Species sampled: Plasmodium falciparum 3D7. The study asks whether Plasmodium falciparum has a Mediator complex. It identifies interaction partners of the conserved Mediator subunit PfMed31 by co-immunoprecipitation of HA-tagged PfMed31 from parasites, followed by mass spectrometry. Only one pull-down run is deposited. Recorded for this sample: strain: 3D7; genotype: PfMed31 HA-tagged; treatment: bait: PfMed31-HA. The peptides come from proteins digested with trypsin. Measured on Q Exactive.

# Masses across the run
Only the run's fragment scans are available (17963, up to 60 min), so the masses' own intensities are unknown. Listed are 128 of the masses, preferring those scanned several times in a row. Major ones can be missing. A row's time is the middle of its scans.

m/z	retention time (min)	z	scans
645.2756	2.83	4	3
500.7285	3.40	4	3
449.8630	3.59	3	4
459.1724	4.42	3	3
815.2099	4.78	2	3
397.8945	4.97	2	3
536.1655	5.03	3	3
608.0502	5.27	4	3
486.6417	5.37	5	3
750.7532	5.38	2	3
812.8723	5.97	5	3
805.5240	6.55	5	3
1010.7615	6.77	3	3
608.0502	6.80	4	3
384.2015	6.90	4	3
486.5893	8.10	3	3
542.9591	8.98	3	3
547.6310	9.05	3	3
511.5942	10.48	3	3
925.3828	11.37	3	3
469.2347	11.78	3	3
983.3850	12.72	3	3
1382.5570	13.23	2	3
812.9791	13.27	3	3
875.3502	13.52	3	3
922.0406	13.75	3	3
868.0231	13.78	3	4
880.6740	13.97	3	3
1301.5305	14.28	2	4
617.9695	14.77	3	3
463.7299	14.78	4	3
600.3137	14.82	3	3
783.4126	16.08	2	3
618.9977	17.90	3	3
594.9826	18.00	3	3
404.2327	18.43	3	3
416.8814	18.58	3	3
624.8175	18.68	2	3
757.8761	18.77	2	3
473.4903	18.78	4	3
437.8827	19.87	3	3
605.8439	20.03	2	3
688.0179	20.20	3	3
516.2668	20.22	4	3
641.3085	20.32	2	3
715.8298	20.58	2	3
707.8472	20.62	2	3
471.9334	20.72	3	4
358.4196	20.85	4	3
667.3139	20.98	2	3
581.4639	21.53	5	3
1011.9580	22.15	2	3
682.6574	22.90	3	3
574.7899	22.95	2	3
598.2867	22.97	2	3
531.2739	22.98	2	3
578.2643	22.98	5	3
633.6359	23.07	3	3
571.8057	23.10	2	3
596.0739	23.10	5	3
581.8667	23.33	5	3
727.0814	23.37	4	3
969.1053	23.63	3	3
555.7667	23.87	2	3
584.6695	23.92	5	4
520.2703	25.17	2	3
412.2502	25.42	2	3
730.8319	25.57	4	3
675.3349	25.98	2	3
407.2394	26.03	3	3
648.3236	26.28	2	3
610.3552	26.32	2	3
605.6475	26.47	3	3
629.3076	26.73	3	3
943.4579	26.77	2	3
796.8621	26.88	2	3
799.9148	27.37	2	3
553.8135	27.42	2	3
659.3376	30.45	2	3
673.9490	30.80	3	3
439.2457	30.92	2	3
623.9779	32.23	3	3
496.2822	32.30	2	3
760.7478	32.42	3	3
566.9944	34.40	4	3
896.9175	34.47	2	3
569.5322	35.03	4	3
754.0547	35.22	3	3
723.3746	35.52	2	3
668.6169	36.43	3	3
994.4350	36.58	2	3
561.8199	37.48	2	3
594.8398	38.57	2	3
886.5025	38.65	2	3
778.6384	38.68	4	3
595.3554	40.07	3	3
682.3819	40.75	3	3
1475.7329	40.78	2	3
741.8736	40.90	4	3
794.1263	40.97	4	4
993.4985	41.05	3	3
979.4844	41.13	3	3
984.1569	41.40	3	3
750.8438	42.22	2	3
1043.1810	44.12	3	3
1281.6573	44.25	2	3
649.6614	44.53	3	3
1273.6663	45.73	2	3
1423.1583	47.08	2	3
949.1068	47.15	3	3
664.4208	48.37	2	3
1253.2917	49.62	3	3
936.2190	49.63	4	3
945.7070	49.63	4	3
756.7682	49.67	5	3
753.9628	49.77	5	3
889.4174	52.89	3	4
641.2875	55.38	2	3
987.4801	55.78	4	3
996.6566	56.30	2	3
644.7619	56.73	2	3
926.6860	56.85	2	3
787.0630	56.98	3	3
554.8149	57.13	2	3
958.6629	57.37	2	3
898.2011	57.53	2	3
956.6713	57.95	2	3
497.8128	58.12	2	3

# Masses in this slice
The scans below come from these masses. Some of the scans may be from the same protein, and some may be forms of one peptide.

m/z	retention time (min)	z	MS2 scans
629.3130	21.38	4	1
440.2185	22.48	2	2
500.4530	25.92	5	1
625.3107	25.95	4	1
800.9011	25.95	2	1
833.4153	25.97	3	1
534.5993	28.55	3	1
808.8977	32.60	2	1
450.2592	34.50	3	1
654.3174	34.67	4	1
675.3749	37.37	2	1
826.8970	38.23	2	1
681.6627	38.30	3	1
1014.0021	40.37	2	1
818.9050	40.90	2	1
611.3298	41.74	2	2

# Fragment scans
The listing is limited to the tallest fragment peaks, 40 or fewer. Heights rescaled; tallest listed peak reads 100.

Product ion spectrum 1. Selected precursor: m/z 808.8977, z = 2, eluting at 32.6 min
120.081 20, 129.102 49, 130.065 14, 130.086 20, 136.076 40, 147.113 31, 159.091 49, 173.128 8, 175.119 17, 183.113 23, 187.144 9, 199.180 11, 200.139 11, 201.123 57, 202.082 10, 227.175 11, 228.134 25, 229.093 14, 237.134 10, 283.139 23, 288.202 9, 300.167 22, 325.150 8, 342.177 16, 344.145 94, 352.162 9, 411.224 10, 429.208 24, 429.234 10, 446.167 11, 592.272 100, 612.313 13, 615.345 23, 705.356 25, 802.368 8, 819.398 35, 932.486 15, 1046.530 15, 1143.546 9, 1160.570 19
Annotation:
- 147.113: y1
- 300.167: y2
- 429.208: y3
- 592.272: y4
- 705.356: y5
- 819.398: y6
- 932.486: y7
- 1046.530: y8
- 1160.570: y9
- 344.145: b3
- 129.102: y1-H2O
- 130.086: y1-NH3
- 283.139: y2-NH3
- 802.368: y6-NH3
- 1143.546: y9-NH3
- 201.123: a2
- 200.139: internal IN-CO
- 228.134: internal IN
- 229.093: internal NN
- 342.177: internal INN
- 446.167: internal YEH(ox)
- 136.076: imm(Y)
Peptide call: IDDINNLNIYEH(ox)K (0.90)
From: High molecular weight rhoptry protein 2 (RhopH2, C0H571)

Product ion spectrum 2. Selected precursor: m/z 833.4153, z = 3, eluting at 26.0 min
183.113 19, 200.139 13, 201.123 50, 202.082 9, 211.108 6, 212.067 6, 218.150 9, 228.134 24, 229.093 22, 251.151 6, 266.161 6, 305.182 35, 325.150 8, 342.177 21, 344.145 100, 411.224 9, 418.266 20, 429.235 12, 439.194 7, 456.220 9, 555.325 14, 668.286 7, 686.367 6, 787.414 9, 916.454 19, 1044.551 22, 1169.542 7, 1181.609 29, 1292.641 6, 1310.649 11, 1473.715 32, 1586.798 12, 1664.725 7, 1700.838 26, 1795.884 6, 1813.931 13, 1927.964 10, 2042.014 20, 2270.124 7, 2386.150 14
Compared with scan 1, the neutral mass is about 881.44 Da heavier. Recurring here: scan 1's b3. Shifted by that mass: that scan's y2 to 1181.609 (y10 here), y3 to 1310.649 (y11 here), y4 to 1473.715 (y12 here), y5 to 1586.798 (y13 here), y6 to 1700.838 (y14 here).
Annotation:
- 218.150: y2
- 305.182: y3
- 418.266: y4
- 555.325: y5
- 686.367: y6
- 787.414: y7
- 916.454: y8
- 1044.551: y9
- 1181.609: y10
- 1310.649: y11
- 1473.715: y12
- 1586.798: y13
- 1700.838: y14
- 1813.931: y15
- 1927.964: y16
- 2042.014: y17
- 2270.124: y19
- 344.145: b3
- 200.139: y2-H2O
- 1292.641: y11-H2O
- 211.108: b2-H2O
- 668.286: b6-NH3
- 201.123: a2
- 228.134: internal IN
- 229.093: internal NN
- 251.151: internal HL
- 266.161: internal HK
- 342.177: internal INN
- 456.220: internal NNLN
Peptide call: IDDINNLNIYEHKETMHLSAK (0.99)
From: High molecular weight rhoptry protein 2 (RhopH2, C0H571)

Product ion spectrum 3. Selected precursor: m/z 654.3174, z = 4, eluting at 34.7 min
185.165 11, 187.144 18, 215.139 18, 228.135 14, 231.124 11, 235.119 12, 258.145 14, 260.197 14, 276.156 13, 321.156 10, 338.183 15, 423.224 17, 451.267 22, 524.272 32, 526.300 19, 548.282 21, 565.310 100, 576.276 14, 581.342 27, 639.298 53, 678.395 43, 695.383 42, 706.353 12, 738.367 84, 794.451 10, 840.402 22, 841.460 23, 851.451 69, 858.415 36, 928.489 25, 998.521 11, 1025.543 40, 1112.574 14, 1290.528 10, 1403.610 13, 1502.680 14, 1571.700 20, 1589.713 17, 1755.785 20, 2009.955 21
Annotation:
- 338.183: y2
- 451.267: y3
- 565.310: y4
- 678.395: y5
- 841.460: y6
- 928.489: y7
- 1025.543: y8
- 1112.574: y9
- 215.139: b2
- 1403.610: b12
- 1502.680: b13
- 1589.713: b14
- 321.156: y2-NH3
- 548.282: y4-NH3
- 2009.955: y17-H2O
- 706.353: b6-H2O
- 524.272: b9-NH3++
- 1571.700: b14-H2O
- 1755.785: b16-H2O
- 187.144: a2
- 228.135: internal IN
Peptide call: ITEDKHLINADDVSPSYINLYR plus a calcium ion in place of two protons (+37.947 Da), site not determined (0.40)
From: High molecular weight rhoptry protein 2 (RhopH2, C0H571), if the peptide is right

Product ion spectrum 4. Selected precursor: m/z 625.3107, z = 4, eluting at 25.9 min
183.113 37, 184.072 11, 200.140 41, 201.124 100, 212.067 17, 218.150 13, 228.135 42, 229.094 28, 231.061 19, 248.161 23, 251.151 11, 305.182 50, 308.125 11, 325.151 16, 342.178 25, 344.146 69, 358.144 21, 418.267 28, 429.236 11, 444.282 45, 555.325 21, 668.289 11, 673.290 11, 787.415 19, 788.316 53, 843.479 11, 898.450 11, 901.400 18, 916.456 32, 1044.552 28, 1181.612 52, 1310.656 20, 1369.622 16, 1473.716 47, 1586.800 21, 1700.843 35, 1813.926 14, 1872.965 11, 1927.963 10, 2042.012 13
Same neutral mass as scan 2, at another charge and at about the same time. Shared peaks include that scan's y10, y11, y12, y13, y14, y15, y16 and y17.
Annotation:
- 218.150: y2
- 305.182: y3
- 418.267: y4
- 555.325: y5
- 787.415: y7
- 916.456: y8
- 1044.552: y9
- 1181.612: y10
- 1310.656: y11
- 1473.716: y12
- 1586.800: y13
- 1700.843: y14
- 1813.926: y15
- 1927.963: y16
- 2042.012: y17
- 344.146: b3
- 200.140: y2-H2O
- 898.450: y8-H2O
- 668.289: b6-NH3
- 201.124: a2
- 228.135: internal IN
- 229.094: internal NN
- 231.061: internal DD
- 251.151: internal HL
- 342.178: internal INN
Peptide call: IDDINNLNIYEHKETMHLSAK (0.99)
From: High molecular weight rhoptry protein 2 (RhopH2, C0H571)

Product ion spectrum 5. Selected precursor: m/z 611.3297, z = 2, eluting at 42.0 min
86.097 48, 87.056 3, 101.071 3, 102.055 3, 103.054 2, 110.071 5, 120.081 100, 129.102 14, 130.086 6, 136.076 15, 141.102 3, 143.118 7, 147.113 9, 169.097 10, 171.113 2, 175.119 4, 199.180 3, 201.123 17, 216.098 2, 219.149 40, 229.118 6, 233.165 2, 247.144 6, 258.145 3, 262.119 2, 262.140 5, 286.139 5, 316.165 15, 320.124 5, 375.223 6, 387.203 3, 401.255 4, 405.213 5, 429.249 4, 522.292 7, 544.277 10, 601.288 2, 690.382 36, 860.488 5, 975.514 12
Annotation:
- 147.113: y1
- 262.140: y2
- 375.223: y3
- 522.292: y4
- 690.382: y6
- 860.488: y8
- 975.514: y9
- 247.144: b2
- 129.102: y1-H2O
- 130.086: y1-NH3
- 219.149: a2
- 141.102: internal PA-CO
- 143.118: internal GI-CO
- 169.097: internal PA
- 171.113: internal GI
- 201.123: internal LD-CO
- 229.118: internal LD
- 286.139: internal N(deam)GI
- 316.165: internal PAF
- 320.124: internal FN(deam)G
- 429.249: internal IPAF
- 544.277: internal PAFLD
- 86.097: imm(L/I)
- 120.081: imm(F)
Peptide call: VFN(deam)GIPAFLDK (0.99)
From: High molecular weight rhoptry protein 2 (RhopH2, C0H571)

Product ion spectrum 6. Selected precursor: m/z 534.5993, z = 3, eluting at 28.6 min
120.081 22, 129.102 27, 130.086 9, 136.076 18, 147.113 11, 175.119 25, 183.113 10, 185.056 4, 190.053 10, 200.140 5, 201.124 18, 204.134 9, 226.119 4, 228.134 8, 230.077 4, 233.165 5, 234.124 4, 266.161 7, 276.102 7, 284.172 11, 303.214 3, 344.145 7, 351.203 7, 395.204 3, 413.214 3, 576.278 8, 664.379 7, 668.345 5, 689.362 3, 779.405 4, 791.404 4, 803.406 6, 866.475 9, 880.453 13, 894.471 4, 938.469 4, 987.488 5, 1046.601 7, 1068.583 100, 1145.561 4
Against scan 1, this peptide measures about 15.00 Da lighter. Shared peaks include that scan's b3 and y1. Moved by the same mass: that scan's y9 to 1145.561.
Annotation:
- 147.113: y1
- 284.172: y2
- 413.214: y3
- 576.278: y4
- 689.362: y5
- 803.406: y6
- 1145.561: y9
- 344.145: b3
- 129.102: y1-H2O
- 130.086: y1-NH3
- 266.161: y2-H2O
- 395.204: y3-H2O
- 201.124: a2
- 136.076: imm(Y)
Peptide call: IDDIN(deam)NLNIYEHK (0.55) / IDDINN(deam)LNIYEHK (0.40)
The fragments leave the site open.
From: High molecular weight rhoptry protein 2 (RhopH2, C0H571)

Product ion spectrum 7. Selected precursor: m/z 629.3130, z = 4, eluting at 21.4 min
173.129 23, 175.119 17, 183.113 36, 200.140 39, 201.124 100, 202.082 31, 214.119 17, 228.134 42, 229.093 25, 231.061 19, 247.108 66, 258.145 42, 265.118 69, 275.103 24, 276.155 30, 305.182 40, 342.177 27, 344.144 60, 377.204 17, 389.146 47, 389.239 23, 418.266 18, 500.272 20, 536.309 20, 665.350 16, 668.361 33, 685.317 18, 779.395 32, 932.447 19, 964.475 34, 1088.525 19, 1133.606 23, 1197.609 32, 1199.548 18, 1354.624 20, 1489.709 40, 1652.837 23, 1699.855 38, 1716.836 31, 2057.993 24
Relative to scan 2, this peptide measures about 16.00 Da heavier. Recurring here: scan 2's b3, y3 and y4. Moved by the same mass: scan 2's y8 to 932.447, y10 to 1197.609, y12 to 1489.709, y14 to 1716.836, y17 to 2057.993.
Annotation:
- 305.182: y3
- 418.266: y4
- 932.447: y8
- 1197.609: y10
- 1489.709: y12
- 1716.836: y14
- 2057.993: y17
- 344.144: b3
- 685.317: b6
- 200.140: y2-H2O
- 1133.606: y10-CH4SO
- 1652.837: y14-CH4SO
- 201.124: a2
- 342.177: internal INN
Peptide call: IDDINNLNIYEHKETM(ox)HLSAK (0.90)
From: High molecular weight rhoptry protein 2 (RhopH2, C0H571)

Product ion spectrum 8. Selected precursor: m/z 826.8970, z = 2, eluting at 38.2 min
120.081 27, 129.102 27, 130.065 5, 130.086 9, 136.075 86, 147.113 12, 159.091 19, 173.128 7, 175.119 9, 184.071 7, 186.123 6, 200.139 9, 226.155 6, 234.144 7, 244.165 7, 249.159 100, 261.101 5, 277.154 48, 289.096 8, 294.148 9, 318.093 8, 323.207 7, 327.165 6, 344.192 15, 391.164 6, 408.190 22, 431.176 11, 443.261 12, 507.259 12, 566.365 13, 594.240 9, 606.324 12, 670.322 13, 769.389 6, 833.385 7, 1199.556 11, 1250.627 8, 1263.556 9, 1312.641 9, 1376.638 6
Annotation:
- 147.113: y1
- 294.148: y2
- 408.190: y3
- 507.259: y4
- 670.322: y5
- 833.385: y6
- 1263.556: y10
- 1376.638: y11
- 277.154: b2
- 129.102: y1-H2O
- 130.086: y1-NH3
- 344.192: y3-CH4SO
- 391.164: y3-NH3
- 443.261: y4-CH4SO
- 606.324: y5-CH4SO
- 769.389: y6-CH4SO
- 1199.556: y10-CH4SO
- 1312.641: y11-CH4SO
- 249.159: a2
- 318.093: internal SDD
- 431.176: internal ISDD
- 136.075: imm(Y)
Peptide call: YIISDDLYYVNM(ox)K (0.99)
From: High molecular weight rhoptry protein 2 (RhopH2, C0H571)

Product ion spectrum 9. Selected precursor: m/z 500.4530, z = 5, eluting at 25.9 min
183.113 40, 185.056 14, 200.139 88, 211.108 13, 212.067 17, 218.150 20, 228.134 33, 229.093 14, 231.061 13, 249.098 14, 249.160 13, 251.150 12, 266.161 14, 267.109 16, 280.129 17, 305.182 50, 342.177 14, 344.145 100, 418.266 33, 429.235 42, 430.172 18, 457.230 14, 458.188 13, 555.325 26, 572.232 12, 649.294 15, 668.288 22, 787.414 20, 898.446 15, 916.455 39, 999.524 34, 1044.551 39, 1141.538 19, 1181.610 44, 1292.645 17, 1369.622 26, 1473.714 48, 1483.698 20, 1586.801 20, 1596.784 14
Same neutral mass as scan 2, at another charge and at about the same time. The peaks in common include scan 2's y4, y5, y7, y8, y9, y10, y12 and y13.
Annotation:
- 218.150: y2
- 305.182: y3
- 418.266: y4
- 555.325: y5
- 787.414: y7
- 916.455: y8
- 1044.551: y9
- 1181.610: y10
- 1473.714: y12
- 1586.801: y13
- 344.145: b3
- 457.230: b4
- 200.139: y2-H2O
- 898.446: y8-H2O
- 1292.645: y11-H2O
- 211.108: b2-H2O
- 668.288: b6-NH3
- 429.235: a4
- 228.134: internal IN
- 229.093: internal NN
- 231.061: internal DD
- 249.098: internal EH-H2O
- 251.150: internal HL
- 266.161: internal HK
- 267.109: internal EH
- 342.177: internal INN
- 430.172: internal YEH
- 458.188: internal DDIN
Peptide call: IDDINNLNIYEHKETMHLSAK (0.99)
From: High molecular weight rhoptry protein 2 (RhopH2, C0H571)

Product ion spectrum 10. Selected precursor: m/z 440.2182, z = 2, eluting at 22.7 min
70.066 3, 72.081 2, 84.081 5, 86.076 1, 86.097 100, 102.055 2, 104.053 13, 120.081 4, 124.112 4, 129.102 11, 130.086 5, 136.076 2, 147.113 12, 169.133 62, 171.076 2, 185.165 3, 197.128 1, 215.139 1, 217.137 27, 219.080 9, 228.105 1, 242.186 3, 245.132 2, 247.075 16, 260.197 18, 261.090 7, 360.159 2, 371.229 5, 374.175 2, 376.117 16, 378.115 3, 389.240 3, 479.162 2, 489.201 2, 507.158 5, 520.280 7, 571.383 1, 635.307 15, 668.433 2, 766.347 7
Annotation:
- 147.113: y1
- 260.197: y2
- 389.240: y3
- 520.280: y4
- 635.307: y5
- 766.347: y6
- 245.132: b2
- 360.159: b3
- 129.102: y1-H2O
- 130.086: y1-NH3
- 242.186: y2-H2O
- 371.229: y3-H2O
- 217.137: a2
- 219.080: internal MD-CO
- 247.075: internal MD
- 261.090: internal ME
- 374.175: internal MEL
- 376.117: internal DME
- 378.115: internal MDM
- 489.201: internal DMEL
- 507.158: internal MDME
- 84.081: imm(K-NH3)
- 86.097: imm(L/I)
- 102.055: imm(E)
- 104.053: imm(M)
Peptide call: LMDMELK (0.99)
From: High molecular weight rhoptry protein 2 (RhopH2, C0H571)

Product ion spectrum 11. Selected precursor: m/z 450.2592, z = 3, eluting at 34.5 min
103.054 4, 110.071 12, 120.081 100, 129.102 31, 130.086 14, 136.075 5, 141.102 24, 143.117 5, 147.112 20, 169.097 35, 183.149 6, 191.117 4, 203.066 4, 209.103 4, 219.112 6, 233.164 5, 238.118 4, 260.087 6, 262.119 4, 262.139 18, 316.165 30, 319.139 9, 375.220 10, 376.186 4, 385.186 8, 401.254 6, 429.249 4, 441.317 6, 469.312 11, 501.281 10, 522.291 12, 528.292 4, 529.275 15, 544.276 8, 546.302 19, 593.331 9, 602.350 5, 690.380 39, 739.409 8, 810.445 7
Against scan 5, the neutral mass is about 127.11 Da heavier. The peaks in common include scan 5's y1, y2, y3, y4 and y6.
Annotation:
- 147.112: y1
- 262.139: y2
- 375.220: y3
- 522.291: y4
- 593.331: y5
- 690.380: y6
- 546.302: b5
- 129.102: y1-H2O
- 130.086: y1-NH3
- 528.292: b5-H2O
- 529.275: b5-NH3
- 739.409: b7-NH3
- 810.445: b8-NH3
- 141.102: internal PA-CO
- 169.097: internal PA
- 191.117: internal AF-CO
- 219.112: internal AF
- 262.119: internal FN
- 316.165: internal PAF
- 319.139: internal FNG
- 376.186: internal FLD
- 429.249: internal IPAF
- 544.276: internal PAFLD
- 120.081: imm(F)
Peptide call: KVFNGIPAFLDK (0.99)
From: High molecular weight rhoptry protein 2 (RhopH2, C0H571)

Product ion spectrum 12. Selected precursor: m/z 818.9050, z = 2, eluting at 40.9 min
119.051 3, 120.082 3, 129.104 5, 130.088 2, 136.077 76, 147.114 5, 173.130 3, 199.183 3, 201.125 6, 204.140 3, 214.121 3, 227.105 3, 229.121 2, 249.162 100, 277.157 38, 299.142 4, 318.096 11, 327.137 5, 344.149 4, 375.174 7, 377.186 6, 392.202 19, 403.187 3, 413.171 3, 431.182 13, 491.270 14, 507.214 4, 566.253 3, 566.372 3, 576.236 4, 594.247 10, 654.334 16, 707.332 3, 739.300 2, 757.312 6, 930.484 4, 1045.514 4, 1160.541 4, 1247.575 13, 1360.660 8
Compared with scan 8, the neutral mass is about 15.98 Da lighter. The peaks in common include scan 8's b2 and y1. Moved by the same mass: scan 8's y3 to 392.202, y4 to 491.270, y5 to 654.334, y10 to 1247.575, y11 to 1360.660.
Annotation:
- 147.114: y1
- 392.202: y3
- 491.270: y4
- 654.334: y5
- 930.484: y7
- 1045.514: y8
- 1160.541: y9
- 1247.575: y10
- 1360.660: y11
- 277.157: b2
- 707.332: b6
- 129.104: y1-H2O
- 130.088: y1-NH3
- 375.174: y3-NH3
- 249.162: a2
- 173.130: internal IS-CO
- 201.125: internal IS
- 214.121: internal VN
- 229.121: internal DL
- 299.142: internal YY-CO
- 318.096: internal SDD
- 327.137: internal YY
- 344.149: internal DDL
- 377.186: internal YVN
- 431.182: internal ISDD
- 507.214: internal DDLY
- 136.077: imm(Y)
Peptide call: YIISDDLYYVNMK (0.90)
From: High molecular weight rhoptry protein 2 (RhopH2, C0H571)

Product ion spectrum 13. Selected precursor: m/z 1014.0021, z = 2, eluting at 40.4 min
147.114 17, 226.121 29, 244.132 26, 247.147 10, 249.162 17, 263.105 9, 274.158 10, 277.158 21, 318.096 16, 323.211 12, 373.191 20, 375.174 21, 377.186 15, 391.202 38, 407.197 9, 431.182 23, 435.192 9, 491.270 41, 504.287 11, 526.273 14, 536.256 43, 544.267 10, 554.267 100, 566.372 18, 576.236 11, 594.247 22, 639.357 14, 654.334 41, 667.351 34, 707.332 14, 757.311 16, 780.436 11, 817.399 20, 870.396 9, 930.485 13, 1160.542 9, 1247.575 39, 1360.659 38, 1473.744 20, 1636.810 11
Against scan 12, this peptide measures about 390.19 Da heavier. The peaks in common include that scan's y1, y4, y5, y7, y9, y10 and y11. Moved by the same mass: scan 12's b2 to 667.351 (b5 here).
Annotation:
- 147.114: y1
- 491.270: y4
- 654.334: y5
- 817.399: y6
- 930.485: y7
- 1160.542: y9
- 1247.575: y10
- 1360.659: y11
- 1473.744: y12
- 1636.810: y13
- 263.105: b2
- 391.202: b3
- 554.267: b4
- 667.351: b5
- 780.436: b6
- 375.174: y3-NH3
- 373.191: b3-H2O
- 536.256: b4-H2O
- 526.273: a4
- 639.357: a5
- 244.132: internal DK
- 249.162: internal YI-CO
- 277.158: internal YI
- 318.096: internal SDD
- 377.186: internal YVN
- 407.197: internal DKY
- 431.182: internal ISDD
Peptide call: FDKYIISDDLYYVNMK (0.90)
From: High molecular weight rhoptry protein 2 (RhopH2, C0H571)

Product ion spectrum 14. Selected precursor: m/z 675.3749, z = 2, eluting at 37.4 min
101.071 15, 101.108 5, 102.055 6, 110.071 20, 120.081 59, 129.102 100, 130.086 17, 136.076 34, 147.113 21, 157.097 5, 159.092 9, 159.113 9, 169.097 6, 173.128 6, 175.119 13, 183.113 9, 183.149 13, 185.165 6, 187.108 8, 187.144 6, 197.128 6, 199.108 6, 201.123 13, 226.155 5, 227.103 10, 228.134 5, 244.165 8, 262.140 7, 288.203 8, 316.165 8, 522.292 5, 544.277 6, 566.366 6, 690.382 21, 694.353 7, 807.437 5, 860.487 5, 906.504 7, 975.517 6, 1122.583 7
Relative to scan 11, the neutral mass is about 0.98 Da heavier. Recurring here: that scan's y1, y2, y4 and y6.
Annotation:
- 147.113: y1
- 262.140: y2
- 522.292: y4
- 690.382: y6
- 860.487: y8
- 1122.583: y10
- 129.102: y1-H2O
- 130.086: y1-NH3
- 101.108: a1
- 316.165: internal PAF
- 544.277: internal PAFLD
- 120.081: imm(F)
Peptide call: KVFN(deam)GIPAFLDK (0.98)
From: High molecular weight rhoptry protein 2 (RhopH2, C0H571)

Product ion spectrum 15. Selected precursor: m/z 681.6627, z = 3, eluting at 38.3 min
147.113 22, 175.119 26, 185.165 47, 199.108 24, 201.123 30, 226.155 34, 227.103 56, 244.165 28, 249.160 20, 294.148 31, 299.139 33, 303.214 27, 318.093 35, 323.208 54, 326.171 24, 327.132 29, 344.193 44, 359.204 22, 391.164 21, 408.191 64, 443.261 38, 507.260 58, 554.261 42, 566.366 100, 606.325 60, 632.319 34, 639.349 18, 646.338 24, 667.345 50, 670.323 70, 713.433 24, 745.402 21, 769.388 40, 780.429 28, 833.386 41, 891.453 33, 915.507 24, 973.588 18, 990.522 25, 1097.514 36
Against scan 13, this peptide measures about 15.98 Da heavier. The peaks in common include scan 13's b4, b5, b6 and y1. Shifted by that mass: that scan's y5 to 670.323, y6 to 833.386.
Annotation:
- 147.113: y1
- 294.148: y2
- 408.191: y3
- 507.260: y4
- 670.323: y5
- 833.386: y6
- 554.261: b4
- 667.345: b5
- 780.429: b6
- 1097.514: b9
- 344.193: y3-CH4SO
- 391.164: y3-NH3
- 443.261: y4-CH4SO
- 606.325: y5-CH4SO
- 769.388: y6-CH4SO
- 639.349: a5
- 318.093: internal SDD
Peptide call: FDKYIISDDLYYVNM(ox)K (0.99)
From: High molecular weight rhoptry protein 2 (RhopH2, C0H571)

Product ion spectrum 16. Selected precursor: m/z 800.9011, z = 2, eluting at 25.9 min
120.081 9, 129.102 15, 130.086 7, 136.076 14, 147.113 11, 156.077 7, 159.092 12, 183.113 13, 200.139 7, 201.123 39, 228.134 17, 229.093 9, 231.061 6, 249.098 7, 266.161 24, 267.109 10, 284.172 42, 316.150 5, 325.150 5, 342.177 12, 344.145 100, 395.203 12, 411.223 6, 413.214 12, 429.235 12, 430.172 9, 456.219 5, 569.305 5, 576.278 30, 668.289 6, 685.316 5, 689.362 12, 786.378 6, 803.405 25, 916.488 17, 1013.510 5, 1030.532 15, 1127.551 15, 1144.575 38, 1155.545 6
Compared with scan 1, this peptide measures about 15.99 Da lighter. Recurring here: that scan's b3 and y1. Shifted by that mass: scan 1's y2 to 284.172, y3 to 413.214, y4 to 576.278, y5 to 689.362, y6 to 803.405.
Annotation:
- 147.113: y1
- 284.172: y2
- 413.214: y3
- 576.278: y4
- 689.362: y5
- 803.405: y6
- 916.488: y7
- 1030.532: y8
- 1144.575: y9
- 344.145: b3
- 685.316: b6
- 129.102: y1-H2O
- 130.086: y1-NH3
- 266.161: y2-H2O
- 395.203: y3-H2O
- 786.378: y6-NH3
- 1013.510: y8-NH3
- 1127.551: y9-NH3
- 668.289: b6-NH3
- 201.123: a2
- 316.150: a3
- 200.139: internal IN-CO
- 228.134: internal IN
- 229.093: internal NN
- 231.061: internal DD
- 249.098: internal EH-H2O
- 267.109: internal EH
- 342.177: internal INN
- 430.172: internal YEH
- 456.219: internal NNLN
- 136.076: imm(Y)
Peptide call: IDDINNLNIYEHK (0.99)
From: High molecular weight rhoptry protein 2 (RhopH2, C0H571)

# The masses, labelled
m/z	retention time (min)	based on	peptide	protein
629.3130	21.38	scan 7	IDDINNLNIYEHKETM(ox)HLSAK	RhopH2
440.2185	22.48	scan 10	LMDMELK	RhopH2
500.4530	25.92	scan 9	IDDINNLNIYEHKETMHLSAK	RhopH2
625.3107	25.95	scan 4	IDDINNLNIYEHKETMHLSAK	RhopH2
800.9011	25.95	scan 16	IDDINNLNIYEHK	RhopH2
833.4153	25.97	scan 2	IDDINNLNIYEHKETMHLSAK	RhopH2
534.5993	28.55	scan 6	IDDIN(deam)NLNIYEHK (site uncertain)	RhopH2
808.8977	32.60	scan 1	IDDINNLNIYEH(ox)K	RhopH2
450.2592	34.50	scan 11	KVFNGIPAFLDK	RhopH2
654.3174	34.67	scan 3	ITEDKHLINADDVSPSYINLYR with a calcium ion in place of two protons (+37.947 Da); the site is not settled (only a guess)	RhopH2, if the peptide is right
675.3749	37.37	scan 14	KVFN(deam)GIPAFLDK	RhopH2
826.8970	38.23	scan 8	YIISDDLYYVNM(ox)K	RhopH2
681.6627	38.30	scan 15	FDKYIISDDLYYVNM(ox)K	RhopH2
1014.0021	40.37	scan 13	FDKYIISDDLYYVNMK	RhopH2
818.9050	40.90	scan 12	YIISDDLYYVNMK	RhopH2
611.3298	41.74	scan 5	VFN(deam)GIPAFLDK	RhopH2

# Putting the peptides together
- Scans 1, 2, 4, 5, 6, 7, 8, 9, 10, 11, 12, 13, 14, 15 and 16: 7 peptides of High molecular weight rhoptry protein 2 (RhopH2, C0H571). These scans cover residues 255-266, 279-285, 293-308 and 323-343 of its 1378 residues. Scan 3 may belong here too.